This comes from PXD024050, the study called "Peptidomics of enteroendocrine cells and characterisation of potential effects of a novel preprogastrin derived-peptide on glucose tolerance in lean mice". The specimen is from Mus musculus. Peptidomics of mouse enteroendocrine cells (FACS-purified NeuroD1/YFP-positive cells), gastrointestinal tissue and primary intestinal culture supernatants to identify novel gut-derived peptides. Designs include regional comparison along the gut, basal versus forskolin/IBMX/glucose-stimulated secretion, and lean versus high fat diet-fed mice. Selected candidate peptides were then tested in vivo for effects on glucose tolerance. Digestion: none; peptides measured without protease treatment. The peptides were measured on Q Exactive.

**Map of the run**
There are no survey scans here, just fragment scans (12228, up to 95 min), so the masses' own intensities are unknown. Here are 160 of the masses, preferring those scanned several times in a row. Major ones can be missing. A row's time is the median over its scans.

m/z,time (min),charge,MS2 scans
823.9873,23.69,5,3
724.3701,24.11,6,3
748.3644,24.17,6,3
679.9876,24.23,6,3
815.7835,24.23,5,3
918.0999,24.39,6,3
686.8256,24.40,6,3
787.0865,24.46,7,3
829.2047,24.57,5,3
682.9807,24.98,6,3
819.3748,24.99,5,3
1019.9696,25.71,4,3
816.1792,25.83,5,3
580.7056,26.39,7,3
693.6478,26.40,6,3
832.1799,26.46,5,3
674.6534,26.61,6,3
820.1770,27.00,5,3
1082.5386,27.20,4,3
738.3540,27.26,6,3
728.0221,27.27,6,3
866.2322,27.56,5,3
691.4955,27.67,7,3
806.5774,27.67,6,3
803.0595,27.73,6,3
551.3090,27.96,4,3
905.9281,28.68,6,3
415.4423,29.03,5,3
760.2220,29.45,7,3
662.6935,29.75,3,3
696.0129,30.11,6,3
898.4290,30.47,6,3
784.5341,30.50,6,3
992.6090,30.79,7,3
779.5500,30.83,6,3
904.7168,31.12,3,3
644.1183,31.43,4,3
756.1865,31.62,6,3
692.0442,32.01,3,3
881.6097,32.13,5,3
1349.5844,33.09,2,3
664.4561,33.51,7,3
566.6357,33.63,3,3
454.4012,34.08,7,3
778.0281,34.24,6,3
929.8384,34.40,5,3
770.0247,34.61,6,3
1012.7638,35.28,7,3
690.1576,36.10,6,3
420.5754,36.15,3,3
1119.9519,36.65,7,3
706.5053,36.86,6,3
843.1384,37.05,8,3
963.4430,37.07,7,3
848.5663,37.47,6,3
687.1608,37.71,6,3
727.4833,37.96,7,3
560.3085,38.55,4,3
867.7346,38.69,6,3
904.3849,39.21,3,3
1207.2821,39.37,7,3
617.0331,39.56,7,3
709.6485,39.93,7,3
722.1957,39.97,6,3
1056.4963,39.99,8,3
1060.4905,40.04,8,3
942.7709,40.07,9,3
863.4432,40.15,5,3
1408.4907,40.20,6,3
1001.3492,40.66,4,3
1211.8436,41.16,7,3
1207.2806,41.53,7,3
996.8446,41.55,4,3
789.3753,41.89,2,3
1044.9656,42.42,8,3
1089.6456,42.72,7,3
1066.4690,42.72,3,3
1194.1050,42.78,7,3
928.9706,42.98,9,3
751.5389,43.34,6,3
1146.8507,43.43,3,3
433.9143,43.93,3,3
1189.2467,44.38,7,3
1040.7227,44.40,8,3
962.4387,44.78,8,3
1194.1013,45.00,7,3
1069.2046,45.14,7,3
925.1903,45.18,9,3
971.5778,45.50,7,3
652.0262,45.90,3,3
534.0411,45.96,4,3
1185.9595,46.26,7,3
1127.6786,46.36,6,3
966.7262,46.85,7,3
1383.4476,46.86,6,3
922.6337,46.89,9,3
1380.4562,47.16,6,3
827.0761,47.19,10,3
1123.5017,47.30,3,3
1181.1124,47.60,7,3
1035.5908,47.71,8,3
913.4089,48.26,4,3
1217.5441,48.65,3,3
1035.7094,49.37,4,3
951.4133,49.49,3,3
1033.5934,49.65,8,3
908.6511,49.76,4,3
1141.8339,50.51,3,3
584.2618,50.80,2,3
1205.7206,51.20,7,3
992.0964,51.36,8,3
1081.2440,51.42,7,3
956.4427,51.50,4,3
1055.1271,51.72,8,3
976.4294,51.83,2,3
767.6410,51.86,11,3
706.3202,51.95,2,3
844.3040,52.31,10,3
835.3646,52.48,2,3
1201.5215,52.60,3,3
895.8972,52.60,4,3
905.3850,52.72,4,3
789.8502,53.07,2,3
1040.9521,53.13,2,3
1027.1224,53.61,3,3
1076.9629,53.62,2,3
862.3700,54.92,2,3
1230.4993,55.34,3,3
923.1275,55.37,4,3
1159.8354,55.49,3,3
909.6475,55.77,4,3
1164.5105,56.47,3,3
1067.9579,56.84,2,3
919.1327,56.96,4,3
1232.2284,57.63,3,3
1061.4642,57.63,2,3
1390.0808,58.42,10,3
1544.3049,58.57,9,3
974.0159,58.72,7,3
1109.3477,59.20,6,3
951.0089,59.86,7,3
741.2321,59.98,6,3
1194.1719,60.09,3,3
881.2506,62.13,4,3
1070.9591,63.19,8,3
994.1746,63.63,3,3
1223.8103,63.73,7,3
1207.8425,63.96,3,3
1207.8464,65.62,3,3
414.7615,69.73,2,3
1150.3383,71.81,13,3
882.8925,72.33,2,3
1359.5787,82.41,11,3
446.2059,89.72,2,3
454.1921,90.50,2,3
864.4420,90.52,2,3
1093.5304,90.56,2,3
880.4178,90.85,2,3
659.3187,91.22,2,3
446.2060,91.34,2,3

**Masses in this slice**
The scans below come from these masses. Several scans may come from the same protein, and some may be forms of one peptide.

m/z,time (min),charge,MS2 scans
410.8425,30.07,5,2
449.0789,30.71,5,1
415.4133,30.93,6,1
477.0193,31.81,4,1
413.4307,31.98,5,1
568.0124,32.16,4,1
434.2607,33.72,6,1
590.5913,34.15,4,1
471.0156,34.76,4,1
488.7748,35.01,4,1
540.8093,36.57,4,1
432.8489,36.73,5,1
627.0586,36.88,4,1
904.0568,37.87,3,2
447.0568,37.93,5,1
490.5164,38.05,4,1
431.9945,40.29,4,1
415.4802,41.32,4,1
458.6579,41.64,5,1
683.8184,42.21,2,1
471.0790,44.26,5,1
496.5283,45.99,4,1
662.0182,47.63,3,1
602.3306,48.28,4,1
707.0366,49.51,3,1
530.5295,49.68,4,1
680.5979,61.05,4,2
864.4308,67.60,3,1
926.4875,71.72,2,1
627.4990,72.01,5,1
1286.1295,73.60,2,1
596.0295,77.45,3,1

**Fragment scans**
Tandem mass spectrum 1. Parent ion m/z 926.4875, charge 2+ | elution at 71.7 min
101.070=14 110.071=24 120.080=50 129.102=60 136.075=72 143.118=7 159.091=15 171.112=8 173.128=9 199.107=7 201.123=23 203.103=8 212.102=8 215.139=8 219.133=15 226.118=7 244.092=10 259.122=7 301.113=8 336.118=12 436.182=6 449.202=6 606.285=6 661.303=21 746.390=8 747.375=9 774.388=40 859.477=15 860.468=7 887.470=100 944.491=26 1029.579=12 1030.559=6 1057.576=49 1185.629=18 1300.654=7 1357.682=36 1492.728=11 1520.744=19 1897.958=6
Fragment assignments: 887.47: b(7) | 136.08: imm Y | 120.08: imm F | 1057.58: b(9) | 774.39: b(6) | 1357.68: b(12) | 944.49: b(8) | 201.12: y(2)-H2O | 661.30: b(5) | 1520.74: b(13) | 1185.63: b(10) | 859.48: a(7) | 219.13: y(2) | 101.07: imm Q | 336.12: internal DGY | 1029.58: a(9) | 244.09: internal QD | 301.11: internal QDG | 171.11: internal IG | 746.39: a(6) | 1300.65: b(11) | 143.12: internal IG-CO | 449.20: internal DGYL
Sequence: RNDFQLIGIQDGYLSL
Confidence: 99%
Protein: Eukaryotic translation initiation factor 5A-1 (Eif5a, P63242)

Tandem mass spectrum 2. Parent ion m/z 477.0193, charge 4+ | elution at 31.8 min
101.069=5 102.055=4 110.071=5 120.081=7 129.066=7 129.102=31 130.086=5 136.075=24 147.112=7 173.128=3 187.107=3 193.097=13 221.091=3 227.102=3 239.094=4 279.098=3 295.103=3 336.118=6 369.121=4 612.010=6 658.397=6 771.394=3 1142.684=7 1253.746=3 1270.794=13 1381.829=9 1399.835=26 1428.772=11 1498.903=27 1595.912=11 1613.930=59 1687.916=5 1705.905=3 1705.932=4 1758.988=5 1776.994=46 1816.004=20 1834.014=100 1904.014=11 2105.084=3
Fragment assignments: 1834.01: y(16) | 1613.93: y(14) | 1776.99: y(15) | 129.10: y(1)-H2O | 1498.90: y(13) | 1399.84: y(12) | 136.08: imm Y | 1816.00: y(16)-H2O | 1270.79: y(11) | 193.10: internal GY-CO | 1595.91: y(14)-H2O | 1381.83: y(12)-H2O | 147.11: y(1) | 129.07: b(2) | 612.01: y(16)+++ | 336.12: internal GYD | 130.09: y(1)-NH3 | 1758.99: y(15)-H2O | 101.07: a(2) | 102.06: imm E | 221.09: internal GY | 279.10: internal YD
Sequence: AGYDVEKNNSRIKLGLK
Confidence: 99%
Protein: Histone H1.3 (H1-3, P43277) (or a close relative)

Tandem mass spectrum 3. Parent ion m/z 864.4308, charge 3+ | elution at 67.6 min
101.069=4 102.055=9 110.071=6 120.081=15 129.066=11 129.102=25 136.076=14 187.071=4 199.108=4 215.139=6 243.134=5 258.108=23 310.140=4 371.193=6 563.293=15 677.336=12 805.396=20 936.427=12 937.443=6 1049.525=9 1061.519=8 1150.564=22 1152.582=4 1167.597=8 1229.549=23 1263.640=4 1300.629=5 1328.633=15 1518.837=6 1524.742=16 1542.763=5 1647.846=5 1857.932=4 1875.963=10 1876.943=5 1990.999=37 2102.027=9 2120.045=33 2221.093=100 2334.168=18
Fragment assignments: 2221.09: y(18) | 1991.00: y(16) | 2120.05: y(17) | 258.11: b(3) | 1150.56: y(9) | 805.40: y(6) | 2334.17: y(19) | 1524.74: b(14)-H2O | 563.29: y(4) | 1328.63: b(12) | 136.08: imm Y | 936.43: y(7) | 677.34: y(5) | 129.07: b(2) | 1875.96: y(15) | 2102.03: y(17)-H2O | 1049.53: y(8) | 102.06: imm E | 1167.60: y(19)++ | 371.19: b(4) | 215.14: internal LT | 243.13: internal EL | 1542.76: b(14) | 1300.63: a(12) | 1263.64: y(10) | 310.14: y(2) | 187.07: internal GE | 101.07: a(2)
Sequence: AGELTEDEVERVITIMQNPRQY
Confidence: 99%
Protein: Small ribosomal subunit protein uS13 (Rps18, P62270)

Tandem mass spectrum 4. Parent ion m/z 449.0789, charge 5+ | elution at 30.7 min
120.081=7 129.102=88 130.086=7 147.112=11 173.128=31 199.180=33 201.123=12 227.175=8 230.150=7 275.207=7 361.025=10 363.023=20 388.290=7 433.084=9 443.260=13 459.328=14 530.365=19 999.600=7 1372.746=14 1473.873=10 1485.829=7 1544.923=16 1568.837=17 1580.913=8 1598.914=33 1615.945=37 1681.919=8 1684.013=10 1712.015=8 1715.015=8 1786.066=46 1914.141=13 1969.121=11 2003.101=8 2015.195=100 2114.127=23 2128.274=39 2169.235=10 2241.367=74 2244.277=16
Fragment assignments: 2015.20: y(20) | 129.10: y(1)-H2O | 2241.37: precursor | 1786.07: y(18) | 2128.27: y(21) | 1615.95: y(16) | 1598.91: b(16) | 199.18: a(2) | 173.13: internal SL-CO | 530.37: y(5) | 459.33: y(4) | 1914.14: y(19) | 201.12: internal SL | 147.11: y(1) | 1473.87: y(14) | 1684.01: a(17) | 1712.02: b(17) | 1715.02: y(17) | 227.18: b(2) | 1580.91: b(16)-H2O | 388.29: y(3) | 130.09: y(1)-NH3 | 230.15: internal TK | 275.21: y(2)
Sequence: LITKAVAASKERSGVSLAALKK
Confidence: 99%
Protein: Histone H1.3 (H1-3, P43277) (or a close relative)

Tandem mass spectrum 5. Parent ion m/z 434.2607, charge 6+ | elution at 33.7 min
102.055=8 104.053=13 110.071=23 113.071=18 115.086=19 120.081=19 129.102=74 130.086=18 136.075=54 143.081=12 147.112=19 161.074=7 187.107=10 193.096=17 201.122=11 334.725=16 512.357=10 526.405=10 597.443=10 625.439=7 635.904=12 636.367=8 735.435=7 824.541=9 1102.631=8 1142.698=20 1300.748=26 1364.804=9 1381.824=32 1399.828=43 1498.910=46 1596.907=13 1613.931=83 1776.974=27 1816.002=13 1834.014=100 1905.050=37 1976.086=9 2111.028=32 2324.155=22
Compared with scan 2, the neutral mass is about 695.47 Da heavier. The peaks in common include scan 2's y(1), y(12), y(13), y(14), y(15) and y(16). Moved by the same mass: that scan's b(2) to 824.54 (b(9) here).
Fragment assignments: 1834.01: y(16) | 1613.93: y(14) | 129.10: y(1)-H2O | 136.08: imm Y | 1498.91: y(13) | 1399.83: y(12) | 1905.05: y(17) | 1381.82: y(12)-H2O | 1776.97: y(15) | 1142.70: y(10) | 147.11: y(1) | 115.09: internal AA-CO | 130.09: y(1)-NH3 | 1596.91: y(14)-NH3 | 1816.00: y(16)-H2O | 143.08: internal AA | 635.90: y(11)++ | 597.44: a(6) | 1976.09: y(18) | 824.54: b(9) | 1102.63: b(11) | 102.06: imm E | 625.44: b(6)
Sequence: LKKALAAAGYDVEKNNSRIKLGLK
Confidence: 90%
Protein: Histone H1.3 (H1-3, P43277) (or a close relative)

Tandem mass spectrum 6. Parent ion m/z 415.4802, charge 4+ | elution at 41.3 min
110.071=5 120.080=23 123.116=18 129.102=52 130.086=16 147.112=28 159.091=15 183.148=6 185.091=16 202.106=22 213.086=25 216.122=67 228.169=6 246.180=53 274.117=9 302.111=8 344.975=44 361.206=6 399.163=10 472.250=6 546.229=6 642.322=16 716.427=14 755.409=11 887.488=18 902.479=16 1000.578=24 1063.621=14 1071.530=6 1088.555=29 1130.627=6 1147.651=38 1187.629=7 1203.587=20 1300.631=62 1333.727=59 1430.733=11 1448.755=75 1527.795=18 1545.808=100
Fragment assignments: 1545.81: y(12) | 1448.76: y(11) | 1333.73: y(10) | 246.18: y(2) | 129.10: y(1)-H2O | 1147.65: y(9) | 147.11: y(1) | 213.09: internal PD | 1000.58: y(8) | 120.08: imm F | 1527.80: y(12)-H2O | 185.09: internal PD-CO | 130.09: y(1)-NH3 | 159.09: imm W | 1430.73: y(11)-H2O | 399.16: internal PDW | 274.12: internal DW-CO | 302.11: internal DW | 228.17: y(2)-H2O | 361.21: y(3) | 1130.63: y(9)-NH3 | 546.23: internal PDWF | 183.15: a(2)
Sequence: IPDWFLNRQKDVK
Confidence: 99%
Protein: Small ribosomal subunit protein uS13 (Rps18, P62270)

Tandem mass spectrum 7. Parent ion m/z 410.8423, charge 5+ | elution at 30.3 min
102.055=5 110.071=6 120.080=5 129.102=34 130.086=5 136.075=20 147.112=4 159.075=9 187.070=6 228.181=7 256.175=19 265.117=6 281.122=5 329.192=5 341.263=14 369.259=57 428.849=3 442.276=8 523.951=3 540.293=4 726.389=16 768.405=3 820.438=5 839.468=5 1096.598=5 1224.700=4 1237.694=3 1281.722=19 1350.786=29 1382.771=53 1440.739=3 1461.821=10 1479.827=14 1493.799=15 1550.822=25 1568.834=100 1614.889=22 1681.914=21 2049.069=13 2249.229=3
Fragment assignments: 1568.83: y(13) | 369.26: b(3) | 1382.77: y(11) | 129.10: y(1)-H2O | 1550.82: y(13)-H2O | 1681.91: y(14) | 136.08: imm Y | 256.18: b(2) | 1281.72: y(10) | 726.39: y(5) | 1493.80: y(12)-H2O | 341.26: a(3) | 159.08: internal TG | 228.18: a(2) | 187.07: internal GE | 839.47: y(6) | 120.08: b(2)-NH3++ | 1096.60: y(8) | 102.06: imm E | 130.09: y(1)-NH3 | 540.29: y(8)-NH3++ | 147.11: y(1) | 1224.70: y(9)
Sequence: RVLLGETGKEKLPRYYK
Confidence: 99%
Protein: Small ribosomal subunit protein uS17 (Rps11, P62281)

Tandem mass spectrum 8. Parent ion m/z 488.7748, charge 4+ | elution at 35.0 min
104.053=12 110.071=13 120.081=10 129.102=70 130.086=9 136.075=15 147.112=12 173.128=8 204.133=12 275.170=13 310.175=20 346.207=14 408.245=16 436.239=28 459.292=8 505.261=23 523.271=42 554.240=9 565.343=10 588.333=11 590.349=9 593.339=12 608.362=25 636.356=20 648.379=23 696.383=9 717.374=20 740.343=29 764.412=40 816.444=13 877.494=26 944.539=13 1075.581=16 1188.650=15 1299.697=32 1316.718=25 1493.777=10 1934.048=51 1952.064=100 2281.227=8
Fragment assignments: 1952.06: precursor | 129.10: y(1)-H2O | 523.27: b(5) | 764.41: b(7) | 1299.70: y(12)-NH3 | 436.24: b(4) | 877.49: b(8) | 608.36: a(6) | 1316.72: y(12) | 505.26: b(5)-H2O | 636.36: b(6) | 717.37: y(7) | 1075.58: y(10) | 408.25: a(4) | 1188.65: y(11) | 346.21: y(4) | 110.07: imm H | 944.54: y(9) | 275.17: y(3) | 816.44: y(8) | 147.11: y(1) | 204.13: y(2) | 104.05: imm M | 588.33: y(6) | 1493.78: b(13) | 130.09: y(1)-NH3 | 459.29: y(5)
Sequence: ARAHSIQIMKVEEIAAGK
Confidence: 99%
Protein: Large ribosomal subunit protein eL20 (Rpl18a, P62717)

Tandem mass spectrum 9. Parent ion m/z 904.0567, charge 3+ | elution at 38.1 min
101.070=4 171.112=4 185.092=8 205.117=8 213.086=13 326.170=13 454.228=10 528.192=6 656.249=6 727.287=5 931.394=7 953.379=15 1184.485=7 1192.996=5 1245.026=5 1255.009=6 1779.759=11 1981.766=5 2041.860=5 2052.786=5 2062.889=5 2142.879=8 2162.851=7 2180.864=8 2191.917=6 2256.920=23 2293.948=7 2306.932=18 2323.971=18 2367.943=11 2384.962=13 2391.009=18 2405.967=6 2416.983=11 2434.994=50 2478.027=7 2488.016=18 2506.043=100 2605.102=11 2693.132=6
Fragment assignments: no assignments
Sequence: no confident match

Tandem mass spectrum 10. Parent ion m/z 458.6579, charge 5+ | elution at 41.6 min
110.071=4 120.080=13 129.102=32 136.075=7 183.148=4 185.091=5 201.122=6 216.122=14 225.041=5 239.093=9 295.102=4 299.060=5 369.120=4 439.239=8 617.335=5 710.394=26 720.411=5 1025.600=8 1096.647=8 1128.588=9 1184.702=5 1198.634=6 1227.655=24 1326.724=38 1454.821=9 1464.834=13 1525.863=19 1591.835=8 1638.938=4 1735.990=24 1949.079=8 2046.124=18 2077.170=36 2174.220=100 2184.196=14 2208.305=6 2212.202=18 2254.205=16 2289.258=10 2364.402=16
Fragment assignments: 2174.22: y(19) | 1326.72: y(10) | 2077.17: y(18) | 129.10: y(1)-H2O | 710.39: y(5) | 1227.66: y(9) | 1735.99: y(14) | 1525.86: y(12) | 120.08: imm F | 1464.83: b(14) | 2289.26: precursor | 1454.82: y(11) | 1128.59: y(8) | 439.24: internal PGRGA | 136.08: imm Y | 185.09: a(2) | 1638.94: y(13)
Sequence: DPGRGAPLAKVVFRDPYRFK
Confidence: 99%
Protein: Large ribosomal subunit protein uL2 (Rpl8, P62918)

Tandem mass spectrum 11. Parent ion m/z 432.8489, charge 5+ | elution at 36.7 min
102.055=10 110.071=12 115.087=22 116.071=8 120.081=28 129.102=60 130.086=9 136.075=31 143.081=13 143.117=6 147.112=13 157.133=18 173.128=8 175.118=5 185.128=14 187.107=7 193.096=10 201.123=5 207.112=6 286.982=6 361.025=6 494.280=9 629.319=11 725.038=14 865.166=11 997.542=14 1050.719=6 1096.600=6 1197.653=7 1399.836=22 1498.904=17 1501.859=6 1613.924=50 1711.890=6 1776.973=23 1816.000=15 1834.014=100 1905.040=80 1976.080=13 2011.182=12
Relative to scan 2, this peptide measures about 255.16 Da heavier. Recurring here: that scan's y(1), y(12), y(13), y(14), y(15) and y(16).
Fragment assignments: 1834.01: y(16) | 1905.04: y(17) | 129.10: y(1)-H2O | 1613.92: y(14) | 136.08: imm Y | 1776.97: y(15) | 115.09: internal AA-CO | 1399.84: y(12) | 157.13: a(2) | 1498.90: y(13) | 1816.00: y(16)-H2O | 185.13: b(2) | 1976.08: y(18) | 147.11: y(1) | 143.08: internal AA | 102.06: imm E | 130.09: y(1)-NH3
Sequence: LAAAGYDVEKNNSRIKLGLK
Confidence: 90%
Protein: Histone H1.3 (H1-3, P43277) (or a close relative)

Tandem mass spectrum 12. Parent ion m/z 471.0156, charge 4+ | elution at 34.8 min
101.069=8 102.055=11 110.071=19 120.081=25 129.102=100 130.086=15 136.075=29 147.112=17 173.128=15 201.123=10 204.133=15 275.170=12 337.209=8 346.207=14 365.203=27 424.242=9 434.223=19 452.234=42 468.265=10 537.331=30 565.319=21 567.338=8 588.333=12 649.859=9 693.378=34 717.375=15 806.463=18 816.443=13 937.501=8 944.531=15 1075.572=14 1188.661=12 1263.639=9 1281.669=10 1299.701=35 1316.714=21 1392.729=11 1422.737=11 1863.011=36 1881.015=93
Against scan 8, this peptide measures about 71.04 Da lighter. Shared peaks include that scan's y(4), y(6), y(7), y(8), y(9), y(10), y(11) and y(12). Moved by the same mass: scan 8's b(4) to 365.20 (b(3) here), b(5) to 452.23 (b(4) here), b(6) to 565.32 (b(5) here), b(7) to 693.38 (b(6) here), b(8) to 806.46 (b(7) here).
Fragment assignments: 129.10: y(1)-H2O | 452.23: b(4) | 1299.70: y(12)-NH3 | 693.38: b(6) | 365.20: b(3) | 565.32: b(5) | 1316.71: y(12) | 110.07: imm H | 434.22: b(4)-H2O | 806.46: b(7) | 147.11: y(1) | 944.53: y(9) | 130.09: y(1)-NH3 | 717.38: y(7) | 204.13: y(2) | 173.13: internal SI-CO | 346.21: y(4) | 1075.57: y(10) | 816.44: y(8) | 275.17: y(3) | 1188.66: y(11) | 588.33: y(6) | 1422.74: b(12) | 102.06: imm E | 201.12: internal SI | 649.86: y(12)-H2O++ | 424.24: a(4) | 937.50: b(8) | 337.21: a(3)
Sequence: RAHSIQIMKVEEIAAGK
Confidence: 99%
Protein: Large ribosomal subunit protein eL20 (Rpl18a, P62717)

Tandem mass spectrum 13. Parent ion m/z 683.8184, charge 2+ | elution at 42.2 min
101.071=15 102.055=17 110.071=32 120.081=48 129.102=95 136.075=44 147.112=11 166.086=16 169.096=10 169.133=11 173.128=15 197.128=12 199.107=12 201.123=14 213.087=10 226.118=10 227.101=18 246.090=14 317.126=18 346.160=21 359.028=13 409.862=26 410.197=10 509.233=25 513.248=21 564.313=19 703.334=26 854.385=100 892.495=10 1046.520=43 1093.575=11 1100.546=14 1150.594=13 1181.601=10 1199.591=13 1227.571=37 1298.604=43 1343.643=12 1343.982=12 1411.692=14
Fragment assignments: 854.39: y(8) | 509.23: internal PPANE | 346.16: y(3) | 513.25: b(5) | 317.13: b(3) | 102.06: y(1)-H2O | 246.09: b(2)
Sequence: MNAPVPPANEPET
Confidence: 90%
Protein: Caprin-1 (Caprin1, Q60865)

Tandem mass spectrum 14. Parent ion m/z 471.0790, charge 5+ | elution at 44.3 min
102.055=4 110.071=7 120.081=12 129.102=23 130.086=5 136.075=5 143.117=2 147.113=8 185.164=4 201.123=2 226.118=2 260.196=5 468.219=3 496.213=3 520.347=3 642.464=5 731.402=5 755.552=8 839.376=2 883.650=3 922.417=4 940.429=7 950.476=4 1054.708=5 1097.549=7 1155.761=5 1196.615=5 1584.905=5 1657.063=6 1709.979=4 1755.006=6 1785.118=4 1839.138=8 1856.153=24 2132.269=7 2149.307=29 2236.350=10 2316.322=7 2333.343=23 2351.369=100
Fragment assignments: 2351.37: precursor | 2149.31: y(19) | 1856.15: y(16) | 129.10: y(1)-H2O | 120.08: imm F | 2236.35: y(20) | 1839.14: y(16)-NH3 | 147.11: y(1) | 755.55: y(6) | 110.07: imm H | 1097.55: b(10) | 2132.27: y(19)-NH3 | 1657.06: y(14) | 130.09: y(1)-NH3 | 1054.71: y(9) | 642.46: y(5) | 1196.62: b(11) | 260.20: y(2) | 1155.76: y(10) | 1785.12: y(15) | 950.48: b(9) | 883.65: y(7) | 468.22: a(5) | 496.21: b(5) | 201.12: internal VT
Sequence: DSHGVAQVRFVTGNKILRILK
Confidence: 99%
Protein: Small ribosomal subunit protein uS15 (Rps13, P62301)

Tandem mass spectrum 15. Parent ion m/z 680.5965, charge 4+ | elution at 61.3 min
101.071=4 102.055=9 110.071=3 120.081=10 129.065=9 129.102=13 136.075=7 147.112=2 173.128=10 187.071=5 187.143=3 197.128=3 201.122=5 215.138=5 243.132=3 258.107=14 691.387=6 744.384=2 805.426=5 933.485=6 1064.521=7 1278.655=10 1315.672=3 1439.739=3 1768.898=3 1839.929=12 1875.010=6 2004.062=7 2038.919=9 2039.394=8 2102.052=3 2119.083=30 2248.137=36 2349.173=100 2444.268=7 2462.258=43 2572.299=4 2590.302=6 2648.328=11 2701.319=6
Relative to scan 3, this peptide measures about 128.09 Da heavier. Shared peaks include scan 3's b(2) and b(3). Shifted by that mass: that scan's y(4) to 691.39 (y(5) here), y(5) to 805.43 (y(6) here), y(6) to 933.49 (y(7) here), y(7) to 1064.52 (y(8) here), y(9) to 1278.66 (y(10) here).
Fragment assignments: 2349.17: y(19) | 2462.26: y(20) | 2248.14: y(18) | 2119.08: y(17) | 258.11: b(3) | 129.10: y(1)-H2O | 2648.33: y(22) | 1278.66: y(10) | 129.07: b(2) | 102.06: imm E | 136.08: imm Y | 1064.52: y(8) | 2004.06: y(16) | 2444.27: y(20)-H2O | 1875.01: y(15) | 933.49: y(7) | 691.39: y(5) | 215.14: internal LT | 805.43: y(6) | 187.07: internal GE | 101.07: a(2) | 187.14: internal LT-CO | 243.13: internal EL | 197.13: internal LT-H2O | 2102.05: y(17)-NH3 | 1315.67: y(22)-H2O++ | 147.11: y(1)
Sequence: AGELTEDEVERVITIMQNPRQYK
Confidence: 99%
Protein: Small ribosomal subunit protein uS13 (Rps18, P62270)

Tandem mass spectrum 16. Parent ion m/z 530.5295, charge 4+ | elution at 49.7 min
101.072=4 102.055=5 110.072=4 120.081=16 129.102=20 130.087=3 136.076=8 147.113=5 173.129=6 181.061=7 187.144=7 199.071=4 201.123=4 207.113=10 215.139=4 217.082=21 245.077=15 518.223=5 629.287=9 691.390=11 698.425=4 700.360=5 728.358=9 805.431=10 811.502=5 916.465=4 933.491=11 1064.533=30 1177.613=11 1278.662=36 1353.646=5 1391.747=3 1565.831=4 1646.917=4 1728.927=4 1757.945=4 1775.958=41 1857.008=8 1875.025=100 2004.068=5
Against scan 15, this peptide measures about 600.27 Da lighter. Recurring here: scan 15's y(1), y(5), y(6), y(7), y(8), y(10), y(15) and y(16).
Fragment assignments: 1875.03: y(15) | 1775.96: y(14) | 1278.66: y(10) | 1064.53: y(8) | 217.08: a(2) | 129.10: y(1)-H2O | 245.08: b(2) | 1177.61: y(9) | 691.39: y(5) | 933.49: y(7) | 805.43: y(6) | 728.36: b(6) | 629.29: b(5) | 136.08: imm Y | 1857.01: y(15)-H2O | 187.14: internal IT-CO | 2004.07: y(16) | 700.36: a(6) | 147.11: y(1) | 102.06: imm E | 1646.92: y(13) | 916.47: y(7)-NH3 | 215.14: internal IT | 101.07: imm Q | 1757.95: y(14)-H2O | 1391.75: y(11) | 130.09: y(1)-NH3
Sequence: DEVERVITIMQNPRQYK
Confidence: 99%
Protein: Small ribosomal subunit protein uS13 (Rps18, P62270)

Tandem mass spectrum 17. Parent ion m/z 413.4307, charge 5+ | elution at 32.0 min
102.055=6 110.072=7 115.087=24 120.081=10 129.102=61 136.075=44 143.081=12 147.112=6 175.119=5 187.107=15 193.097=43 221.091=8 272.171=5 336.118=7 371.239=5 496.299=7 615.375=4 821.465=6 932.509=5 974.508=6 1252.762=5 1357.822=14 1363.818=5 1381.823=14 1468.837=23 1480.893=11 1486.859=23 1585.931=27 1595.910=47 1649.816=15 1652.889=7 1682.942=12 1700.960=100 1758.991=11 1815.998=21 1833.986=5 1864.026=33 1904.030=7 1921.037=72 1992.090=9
Fragment assignments: 1700.96: y(15) | 1921.04: y(17) | 136.08: imm Y | 193.10: internal GY-CO | 1864.03: y(16) | 1585.93: y(14) | 115.09: a(2) | 1486.86: y(13) | 1468.84: y(13)-H2O | 1357.82: y(12) | 1682.94: y(15)-H2O | 143.08: b(2) | 1992.09: y(18) | 221.09: internal GY | 1904.03: y(17)-NH3 | 336.12: internal GYD | 496.30: y(13)+++ | 102.06: imm E | 932.51: y(16)++ | 615.38: y(11)++
Sequence: AAGYDVEKNNSRIKLGLKS
Confidence: 90%
Protein: Histone H1.3 (H1-3, P43277) (or a close relative)

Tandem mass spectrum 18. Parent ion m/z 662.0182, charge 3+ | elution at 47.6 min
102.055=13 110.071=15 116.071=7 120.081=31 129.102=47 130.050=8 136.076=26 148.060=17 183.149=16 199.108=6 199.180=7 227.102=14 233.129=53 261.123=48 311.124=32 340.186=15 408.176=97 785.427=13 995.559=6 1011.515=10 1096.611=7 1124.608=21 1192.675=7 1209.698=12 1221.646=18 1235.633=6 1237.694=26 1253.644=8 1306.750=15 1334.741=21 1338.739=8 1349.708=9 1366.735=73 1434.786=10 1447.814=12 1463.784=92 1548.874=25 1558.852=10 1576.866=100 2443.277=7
Fragment assignments: 1576.87: b(14) | 408.18: y(3) | 1463.78: b(13) | 1366.74: b(12) | 233.13: internal PY-CO | 261.12: internal PY | 311.12: y(2) | 120.08: b(2)-NH3++ | 136.08: imm Y | 1237.69: b(11) | 1548.87: a(14) | 1124.61: b(10) | 148.06: y(1) | 340.19: internal PEL | 227.10: internal EP | 785.43: b(7) | 102.06: imm E | 1209.70: a(11) | 1011.52: b(9) | 1558.85: b(14)-H2O | 1349.71: b(12)-NH3 | 1338.74: a(12) | 130.05: y(1)-H2O | 1096.61: a(10) | 199.11: internal EP-CO
Sequence: VRTNGKEPELLEPIPYE
Confidence: 99%
Protein: Large ribosomal subunit protein eL21 (Rpl21, O09167)

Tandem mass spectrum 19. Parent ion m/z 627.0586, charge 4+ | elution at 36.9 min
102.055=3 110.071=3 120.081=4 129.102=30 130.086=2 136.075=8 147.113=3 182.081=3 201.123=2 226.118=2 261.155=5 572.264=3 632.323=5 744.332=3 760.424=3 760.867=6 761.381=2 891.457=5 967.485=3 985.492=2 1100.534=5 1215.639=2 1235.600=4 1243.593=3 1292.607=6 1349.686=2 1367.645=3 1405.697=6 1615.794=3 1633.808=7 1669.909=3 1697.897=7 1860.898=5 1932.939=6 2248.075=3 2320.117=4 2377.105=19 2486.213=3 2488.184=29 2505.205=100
Fragment assignments: 2505.21: precursor | 129.10: y(1)-H2O | 2377.11: y(22) | 1633.81: y(14) | 1292.61: y(11) | 1405.70: y(12) | 760.87: y(13)++ | 632.32: y(5) | 891.46: y(7) | 261.16: y(2) | 1100.53: b(11) | 120.08: b(3)-H2O++ | 1235.60: y(10) | 2320.12: y(21) | 102.06: imm E | 760.42: y(6) | 147.11: y(1) | 967.49: y(17)++ | 572.26: b(6) | 1615.79: y(14)-H2O | 1367.65: b(14)-NH3 | 985.49: b(10) | 130.09: y(1)-NH3
Sequence: KGAAEDGDKLDIGNTEMKLEENK
Confidence: 99%
Protein: B-cell receptor-associated protein 31 (Bcap31, Q61335)

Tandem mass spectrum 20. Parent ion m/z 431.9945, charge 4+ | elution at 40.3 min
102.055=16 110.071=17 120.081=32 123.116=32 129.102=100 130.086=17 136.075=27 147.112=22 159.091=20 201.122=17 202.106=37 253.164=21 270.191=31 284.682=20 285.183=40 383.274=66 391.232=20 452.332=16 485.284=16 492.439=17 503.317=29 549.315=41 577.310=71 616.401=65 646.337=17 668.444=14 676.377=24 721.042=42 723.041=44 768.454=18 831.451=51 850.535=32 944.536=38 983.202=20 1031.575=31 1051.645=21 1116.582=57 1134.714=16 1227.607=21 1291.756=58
Fragment assignments: 129.10: y(1)-H2O | 383.27: b(3) | 1116.58: y(10) | 831.45: y(7) | 944.54: y(8) | 270.19: b(2) | 147.11: y(1) | 253.16: b(2)-NH3 | 1227.61: y(11)-H2O | 646.34: y(5) | 130.09: y(1)-NH3 | 102.06: imm E
Sequence: LRLPEGDLGKEIEQK
Confidence: 99%
Protein: Eukaryotic translation initiation factor 5A-1 (Eif5a, P63242)

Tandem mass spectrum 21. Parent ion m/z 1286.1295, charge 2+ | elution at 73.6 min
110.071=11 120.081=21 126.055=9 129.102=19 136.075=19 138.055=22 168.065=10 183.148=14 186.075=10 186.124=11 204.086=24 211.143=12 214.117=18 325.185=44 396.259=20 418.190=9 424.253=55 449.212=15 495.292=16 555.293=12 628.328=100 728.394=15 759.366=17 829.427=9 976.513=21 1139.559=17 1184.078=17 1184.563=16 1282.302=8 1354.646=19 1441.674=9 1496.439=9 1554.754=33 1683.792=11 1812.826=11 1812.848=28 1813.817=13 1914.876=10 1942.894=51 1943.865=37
Fragment assignments: 628.33: y(6) | 424.25: internal PLNV | 325.19: internal PLN | 1943.87: b(16) | 1554.75: b(13) | 1812.85: b(15) | 120.08: imm F | 976.51: b(8) | 1354.65: b(11) | 136.08: imm Y | 214.12: internal NV | 1184.08: b(20)++ | 1139.56: b(9) | 759.37: y(7) | 728.39: b(6) | 183.15: internal PL-CO | 211.14: internal PL | 186.12: internal NV-CO | 1683.79: b(14) | 829.43: b(7) | 1441.67: b(12) | 418.19: y(4)
Sequence: TLRDIETFYNTSIEEMPLNVAD
Confidence: 90%
Protein: Eukaryotic initiation factor 4A-I (Eif4a1, P60843)

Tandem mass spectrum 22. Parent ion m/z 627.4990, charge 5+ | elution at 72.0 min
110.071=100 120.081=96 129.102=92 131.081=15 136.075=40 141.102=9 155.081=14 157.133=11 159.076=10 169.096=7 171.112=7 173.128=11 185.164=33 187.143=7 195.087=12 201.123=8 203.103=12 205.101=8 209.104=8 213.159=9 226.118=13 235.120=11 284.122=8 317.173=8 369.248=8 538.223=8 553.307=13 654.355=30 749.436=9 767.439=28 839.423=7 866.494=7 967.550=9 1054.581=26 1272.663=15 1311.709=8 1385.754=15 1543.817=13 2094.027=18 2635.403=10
Fragment assignments: no assignments
Sequence: unassigned

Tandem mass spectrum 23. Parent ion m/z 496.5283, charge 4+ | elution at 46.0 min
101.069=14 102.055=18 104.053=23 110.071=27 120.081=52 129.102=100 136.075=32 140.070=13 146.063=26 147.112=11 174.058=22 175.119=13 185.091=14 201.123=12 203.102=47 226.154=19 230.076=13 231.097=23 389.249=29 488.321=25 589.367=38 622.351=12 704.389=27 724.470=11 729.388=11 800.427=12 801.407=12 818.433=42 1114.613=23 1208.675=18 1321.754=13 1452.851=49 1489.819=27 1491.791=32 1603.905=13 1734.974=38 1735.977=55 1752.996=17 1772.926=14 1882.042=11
Fragment assignments: 1735.98: y(16)-NH3 | 120.08: imm F | 1452.85: y(13) | 203.10: a(2) | 1734.97: y(16)-H2O | 110.07: imm H | 231.10: b(2) | 1114.61: y(10) | 102.06: imm E | 1753.00: y(16) | 724.47: y(6) | 1882.04: y(17)
Sequence: TEQTAPKIFGGEIKTHIL
Confidence: 90%
Protein: Protein disulfide-isomerase (P4hb, P09103)

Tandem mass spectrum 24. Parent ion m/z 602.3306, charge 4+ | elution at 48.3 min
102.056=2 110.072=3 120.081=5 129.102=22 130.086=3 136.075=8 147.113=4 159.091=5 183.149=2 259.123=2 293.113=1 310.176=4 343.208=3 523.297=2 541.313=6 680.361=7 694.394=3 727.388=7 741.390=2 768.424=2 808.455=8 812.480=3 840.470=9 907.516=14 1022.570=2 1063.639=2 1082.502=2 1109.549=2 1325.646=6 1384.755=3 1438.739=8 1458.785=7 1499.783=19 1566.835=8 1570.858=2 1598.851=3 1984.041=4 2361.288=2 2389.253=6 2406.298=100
Fragment assignments: 2406.30: precursor | 129.10: y(1)-H2O | 1499.78: b(13) | 907.52: y(7) | 840.47: b(7) | 808.46: y(6) | 1566.84: y(13) | 1438.74: y(12) | 136.08: imm Y | 727.39: b(6) | 680.36: y(5) | 1325.65: y(11) | 541.31: b(5) | 159.09: imm W | 1984.04: b(17) | 147.11: y(1) | 310.18: y(2) | 1598.85: b(14) | 130.09: y(1)-NH3 | 343.21: b(3) | 1384.76: b(12) | 812.48: a(7) | 1063.64: b(9)-H2O | 102.06: imm E | 1570.86: a(14) | 741.39: b(13)-H2O++ | 523.30: b(5)-H2O
Sequence: RSVPTWLKLTSDDVKEQIYK
Confidence: 99%
Protein: Small ribosomal subunit protein uS15 (Rps13, P62301)

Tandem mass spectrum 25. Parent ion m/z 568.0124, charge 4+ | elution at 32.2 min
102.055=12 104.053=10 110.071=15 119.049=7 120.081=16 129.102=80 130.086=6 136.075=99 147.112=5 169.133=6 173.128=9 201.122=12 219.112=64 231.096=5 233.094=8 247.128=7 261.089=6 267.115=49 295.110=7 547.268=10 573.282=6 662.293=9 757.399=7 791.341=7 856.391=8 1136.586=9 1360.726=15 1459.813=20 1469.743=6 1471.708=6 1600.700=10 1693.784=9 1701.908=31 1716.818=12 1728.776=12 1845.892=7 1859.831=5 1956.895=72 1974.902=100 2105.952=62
Fragment assignments: 1974.90: y(18) | 136.08: imm Y | 1956.90: y(18)-H2O | 2105.95: y(19) | 267.12: a(2) | 102.06: imm E | 1716.82: y(16) | 104.05: imm M | 547.27: y(5) | 662.29: y(6) | 233.09: internal ME-CO | 1845.89: y(17) | 295.11: b(2) | 791.34: y(7) | 247.13: y(2) | 1469.74: y(14)-H2O | 261.09: internal ME
Sequence: YMEENDQLKKGAAEDGDKLD
Confidence: 90%
Protein: B-cell receptor-associated protein 31 (Bcap31, Q61335)

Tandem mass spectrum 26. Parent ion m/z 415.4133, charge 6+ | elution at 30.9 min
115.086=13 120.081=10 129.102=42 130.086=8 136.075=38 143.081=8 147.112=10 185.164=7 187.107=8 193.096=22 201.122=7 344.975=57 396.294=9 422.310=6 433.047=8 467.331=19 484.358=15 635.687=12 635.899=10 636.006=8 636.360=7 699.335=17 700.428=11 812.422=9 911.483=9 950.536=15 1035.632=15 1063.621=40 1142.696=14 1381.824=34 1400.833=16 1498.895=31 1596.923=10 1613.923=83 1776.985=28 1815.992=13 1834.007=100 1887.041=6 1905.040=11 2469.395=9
Against scan 5, this peptide measures about 113.08 Da lighter. The peaks in common include scan 5's y(1), y(10), y(11)++, y(13), y(14), y(15), y(16) and y(17).
Fragment assignments: 1834.01: y(16) | 1613.92: y(14) | 129.10: b(2)++ | 136.08: imm Y | 1381.82: y(12)-H2O | 1498.90: y(13) | 1776.99: y(15) | 1142.70: y(10) | 115.09: internal AA-CO | 1815.99: y(16)-H2O | 635.69: y(17)+++ | 700.43: y(12)++ | 1905.04: y(17) | 147.11: y(1) | 635.90: y(11)++ | 130.09: y(1)-NH3 | 143.08: internal AA | 1887.04: y(17)-H2O
Sequence: KKALAAAGYDVEKNNSRIKLGLK
Confidence: 90%
Protein: Histone H1.3 (H1-3, P43277) (or a close relative)

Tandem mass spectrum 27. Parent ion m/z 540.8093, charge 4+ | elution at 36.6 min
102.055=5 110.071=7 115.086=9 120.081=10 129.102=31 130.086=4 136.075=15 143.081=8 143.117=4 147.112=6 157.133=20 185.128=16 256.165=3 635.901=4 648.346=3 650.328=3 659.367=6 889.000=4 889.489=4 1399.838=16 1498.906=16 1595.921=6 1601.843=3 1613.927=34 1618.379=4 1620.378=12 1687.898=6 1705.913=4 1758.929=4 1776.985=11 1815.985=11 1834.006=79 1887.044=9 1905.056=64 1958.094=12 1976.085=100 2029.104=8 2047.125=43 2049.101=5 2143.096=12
Same neutral mass as scan 11, in a different charge state and at about the same time. Shared peaks include scan 11's y(1), y(12), y(13), y(14), y(15), y(16), y(17) and y(18).
Fragment assignments: 1976.09: y(18) | 1834.01: y(16) | 1905.06: y(17) | 2047.13: y(19) | 1613.93: y(14) | 129.10: y(1)-H2O | 157.13: a(2) | 1399.84: y(12) | 185.13: b(2) | 1498.91: y(13) | 136.08: imm Y | 1776.99: y(15) | 1887.04: y(17)-H2O | 115.09: internal AA-CO | 2029.10: y(19)-H2O | 143.08: internal AA | 659.37: y(18)+++ | 1595.92: y(14)-H2O | 147.11: y(1) | 102.06: imm E | 635.90: y(11)++ | 889.00: y(15)++ | 130.09: y(1)-NH3 | 256.17: b(3)
Sequence: LAAAGYDVEKNNSRIKLGLK
Confidence: 99%
Protein: Histone H1.3 (H1-3, P43277) (or a close relative)

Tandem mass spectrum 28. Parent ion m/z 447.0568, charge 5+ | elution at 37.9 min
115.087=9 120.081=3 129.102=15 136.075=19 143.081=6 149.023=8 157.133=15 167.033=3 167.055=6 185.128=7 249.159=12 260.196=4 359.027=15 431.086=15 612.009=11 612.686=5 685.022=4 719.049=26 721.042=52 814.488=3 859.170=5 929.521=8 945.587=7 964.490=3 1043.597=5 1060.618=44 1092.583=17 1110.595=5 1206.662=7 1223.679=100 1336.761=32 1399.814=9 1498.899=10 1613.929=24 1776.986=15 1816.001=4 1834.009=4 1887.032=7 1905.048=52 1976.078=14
Compared with scan 11, this peptide measures about 71.04 Da heavier. Shared peaks include scan 11's y(13), y(14), y(15), y(16), y(17) and y(18).
Fragment assignments: 1905.05: y(17) | 1613.93: y(14) | 136.08: imm Y | 1776.99: y(15) | 157.13: a(2) | 129.10: y(1)-H2O | 1976.08: y(18) | 612.01: y(16)+++ | 1498.90: y(13) | 1887.03: y(17)-H2O | 185.13: b(2) | 1834.01: y(16) | 1816.00: y(16)-H2O | 260.20: y(2)
Sequence: ALAAAGYDVEKNNSRIKLGLK
Confidence: 90%
Protein: Histone H1.3 (H1-3, P43277) (or a close relative)

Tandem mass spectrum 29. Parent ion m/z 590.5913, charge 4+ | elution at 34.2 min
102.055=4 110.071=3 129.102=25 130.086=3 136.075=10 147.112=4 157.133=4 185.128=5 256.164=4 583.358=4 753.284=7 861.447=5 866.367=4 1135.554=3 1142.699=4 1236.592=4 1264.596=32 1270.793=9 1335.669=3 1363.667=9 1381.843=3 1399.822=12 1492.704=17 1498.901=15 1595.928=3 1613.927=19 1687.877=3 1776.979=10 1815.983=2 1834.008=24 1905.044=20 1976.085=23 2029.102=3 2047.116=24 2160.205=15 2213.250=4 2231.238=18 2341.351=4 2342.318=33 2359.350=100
Compared with scan 28, this peptide measures about 128.09 Da heavier. Shared peaks include that scan's y(13), y(14), y(15), y(16), y(17) and y(18).
Fragment assignments: 2359.35: precursor | 129.10: y(1)-H2O | 2047.12: y(19) | 1834.01: y(16) | 1976.09: y(18) | 1905.04: y(17) | 1613.93: y(14) | 2231.24: y(21) | 2160.21: y(20) | 1498.90: y(13) | 1399.82: y(12) | 136.08: imm Y | 1776.98: y(15) | 1270.79: y(11) | 861.45: b(9) | 185.13: internal AL | 102.06: imm E | 583.36: b(7) | 2213.25: b(21) | 1142.70: y(10) | 147.11: y(1) | 157.13: internal AL-CO | 256.16: internal ALA | 2029.10: y(19)-H2O | 1595.93: y(14)-H2O | 130.09: y(1)-NH3 | 1815.98: y(16)-H2O
Sequence: KALAAAGYDVEKNNSRIKLGLK
Confidence: 99%
Protein: Histone H1.3 (H1-3, P43277) (or a close relative)

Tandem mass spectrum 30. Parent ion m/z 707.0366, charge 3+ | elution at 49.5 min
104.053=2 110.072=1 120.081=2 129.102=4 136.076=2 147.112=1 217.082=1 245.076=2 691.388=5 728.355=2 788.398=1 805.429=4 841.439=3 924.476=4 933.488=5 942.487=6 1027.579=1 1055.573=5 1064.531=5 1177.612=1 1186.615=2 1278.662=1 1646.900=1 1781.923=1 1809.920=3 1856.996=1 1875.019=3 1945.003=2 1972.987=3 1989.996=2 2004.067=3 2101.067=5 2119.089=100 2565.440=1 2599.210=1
Same neutral mass as scan 16, in a different charge state and at about the same time. The peaks in common include that scan's y(6), y(7), y(8), y(9), y(10), y(13), y(15) and y(16).
Fragment assignments: 2119.09: precursor | 942.49: b(8) | 691.39: y(5) | 1064.53: y(8) | 933.49: y(7) | 1055.57: b(9) | 805.43: y(6) | 924.48: b(8)-H2O | 129.10: y(1)-H2O | 1809.92: b(15) | 2004.07: y(16) | 1875.02: y(15) | 841.44: b(7) | 1972.99: b(16) | 104.05: imm M | 136.08: imm Y | 1186.62: b(10) | 728.36: b(6) | 1945.00: a(16) | 245.08: b(2) | 1781.92: a(15) | 147.11: y(1) | 1857.00: y(15)-H2O | 217.08: a(2) | 788.40: y(6)-NH3 | 1646.90: y(13) | 1177.61: y(9) | 1027.58: a(9) | 1278.66: y(10)
Sequence: DEVERVITIMQNPRQYK
Confidence: 99%
Protein: Small ribosomal subunit protein uS13 (Rps18, P62270)

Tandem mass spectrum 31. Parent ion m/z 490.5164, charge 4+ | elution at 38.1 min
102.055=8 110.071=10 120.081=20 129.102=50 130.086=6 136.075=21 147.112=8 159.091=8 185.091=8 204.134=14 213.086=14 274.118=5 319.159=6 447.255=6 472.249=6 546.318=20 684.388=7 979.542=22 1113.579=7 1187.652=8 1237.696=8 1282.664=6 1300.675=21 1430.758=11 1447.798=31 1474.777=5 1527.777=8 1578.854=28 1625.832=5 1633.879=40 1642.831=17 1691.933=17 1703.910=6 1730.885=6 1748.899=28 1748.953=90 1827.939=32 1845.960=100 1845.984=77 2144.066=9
Against scan 6, the neutral mass is about 300.14 Da heavier. The peaks in common include that scan's y(1). Shifted by that mass: that scan's y(2) to 546.32 (y(5) here), y(9) to 1447.80 (y(12) here), y(10) to 1633.88 (y(13) here), y(11) to 1748.90 (y(14) here), y(12) to 1845.96 (y(15) here).
Fragment assignments: 1845.96: y(15) | 129.10: y(1)-H2O | 1633.88: y(13) | 1827.94: y(15)-H2O | 1447.80: y(12) | 1748.90: y(14) | 120.08: imm F | 546.32: y(5) | 204.13: y(2) | 213.09: internal PD | 1430.76: y(12)-NH3 | 185.09: internal PD-CO | 147.11: y(1) | 1187.65: y(10) | 159.09: imm W | 447.26: y(4) | 319.16: y(3) | 1730.89: y(14)-H2O | 130.09: y(1)-NH3
Sequence: IPDWFLNRQKDVKDGK
Confidence: 99%
Protein: Small ribosomal subunit protein uS13 (Rps18, P62270)

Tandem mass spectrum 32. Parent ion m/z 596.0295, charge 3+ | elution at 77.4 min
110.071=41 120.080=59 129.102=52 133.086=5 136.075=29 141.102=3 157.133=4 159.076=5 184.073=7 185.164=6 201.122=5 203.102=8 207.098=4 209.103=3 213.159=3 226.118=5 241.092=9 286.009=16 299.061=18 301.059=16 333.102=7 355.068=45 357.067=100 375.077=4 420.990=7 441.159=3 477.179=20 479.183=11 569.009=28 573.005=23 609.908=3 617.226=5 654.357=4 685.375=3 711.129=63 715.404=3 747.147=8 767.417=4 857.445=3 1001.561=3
Fragment assignments: no assignments
Sequence: no peptide assigned

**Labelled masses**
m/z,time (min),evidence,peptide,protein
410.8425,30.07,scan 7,RVLLGETGKEKLPRYYK,Rps11
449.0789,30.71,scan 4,LITKAVAASKERSGVSLAALKK,H1-3 (or a close relative)
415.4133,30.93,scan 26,KKALAAAGYDVEKNNSRIKLGLK,H1-3 (or a close relative)
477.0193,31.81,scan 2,AGYDVEKNNSRIKLGLK,H1-3 (or a close relative)
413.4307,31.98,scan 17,AAGYDVEKNNSRIKLGLKS,H1-3 (or a close relative)
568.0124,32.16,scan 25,YMEENDQLKKGAAEDGDKLD,Bcap31
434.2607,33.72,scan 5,LKKALAAAGYDVEKNNSRIKLGLK,H1-3 (or a close relative)
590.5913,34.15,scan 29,KALAAAGYDVEKNNSRIKLGLK,H1-3 (or a close relative)
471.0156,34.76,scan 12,RAHSIQIMKVEEIAAGK,Rpl18a
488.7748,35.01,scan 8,ARAHSIQIMKVEEIAAGK,Rpl18a
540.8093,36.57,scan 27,LAAAGYDVEKNNSRIKLGLK,H1-3 (or a close relative)
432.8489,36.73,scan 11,LAAAGYDVEKNNSRIKLGLK,H1-3 (or a close relative)
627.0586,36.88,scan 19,KGAAEDGDKLDIGNTEMKLEENK,Bcap31
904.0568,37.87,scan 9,unknown,-
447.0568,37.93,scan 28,ALAAAGYDVEKNNSRIKLGLK,H1-3 (or a close relative)
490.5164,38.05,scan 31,IPDWFLNRQKDVKDGK,Rps18
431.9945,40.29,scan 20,LRLPEGDLGKEIEQK,Eif5a
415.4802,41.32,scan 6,IPDWFLNRQKDVK,Rps18
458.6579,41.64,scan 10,DPGRGAPLAKVVFRDPYRFK,Rpl8
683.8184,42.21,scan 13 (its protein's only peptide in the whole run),MNAPVPPANEPET,Caprin1 (rests on one peptide)
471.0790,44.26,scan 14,DSHGVAQVRFVTGNKILRILK,Rps13
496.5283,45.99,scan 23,TEQTAPKIFGGEIKTHIL,P4hb
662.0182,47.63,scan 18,VRTNGKEPELLEPIPYE,Rpl21
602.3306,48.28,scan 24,RSVPTWLKLTSDDVKEQIYK,Rps13
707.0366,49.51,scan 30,DEVERVITIMQNPRQYK,Rps18
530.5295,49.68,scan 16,DEVERVITIMQNPRQYK,Rps18
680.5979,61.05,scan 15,AGELTEDEVERVITIMQNPRQYK,Rps18
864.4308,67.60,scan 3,AGELTEDEVERVITIMQNPRQY,Rps18
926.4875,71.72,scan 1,RNDFQLIGIQDGYLSL,Eif5a
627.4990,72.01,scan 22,unknown,-
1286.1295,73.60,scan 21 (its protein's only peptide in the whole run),TLRDIETFYNTSIEEMPLNVAD,Eif4a1 (rests on one peptide)
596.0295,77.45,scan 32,unknown,-

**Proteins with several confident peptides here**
- Scans 1 and 20: 2 peptides of Eukaryotic translation initiation factor 5A-1 (Eif5a, P63242). These scans cover residues 86-101 and 112-126 of its 154 residues.
- Scans 2, 4, 5, 11, 17, 26, 27, 28 and 29: 8 peptides of Histone H1.3 (H1-3, P43277). These scans cover residues 44-87 of its 221 residues. Each could also come from a close relative.
- Scans 3, 6, 15, 16, 30 and 31: 5 peptides of Small ribosomal subunit protein uS13 (Rps18, P62270). These scans cover residues 56-94 of its 152 residues.
- Scans 8 and 12: 2 peptides of Large ribosomal subunit protein eL20 (Rpl18a, P62717). These scans cover residues 119-136 of its 176 residues.
- Scans 14 and 24: 2 peptides of Small ribosomal subunit protein uS15 (Rps13, P62301). These scans cover residues 20-39 and 56-76 of its 151 residues.
- Scans 19 and 25: 2 peptides of B-cell receptor-associated protein 31 (Bcap31, Q61335). These scans cover residues 150-181 of its 245 residues.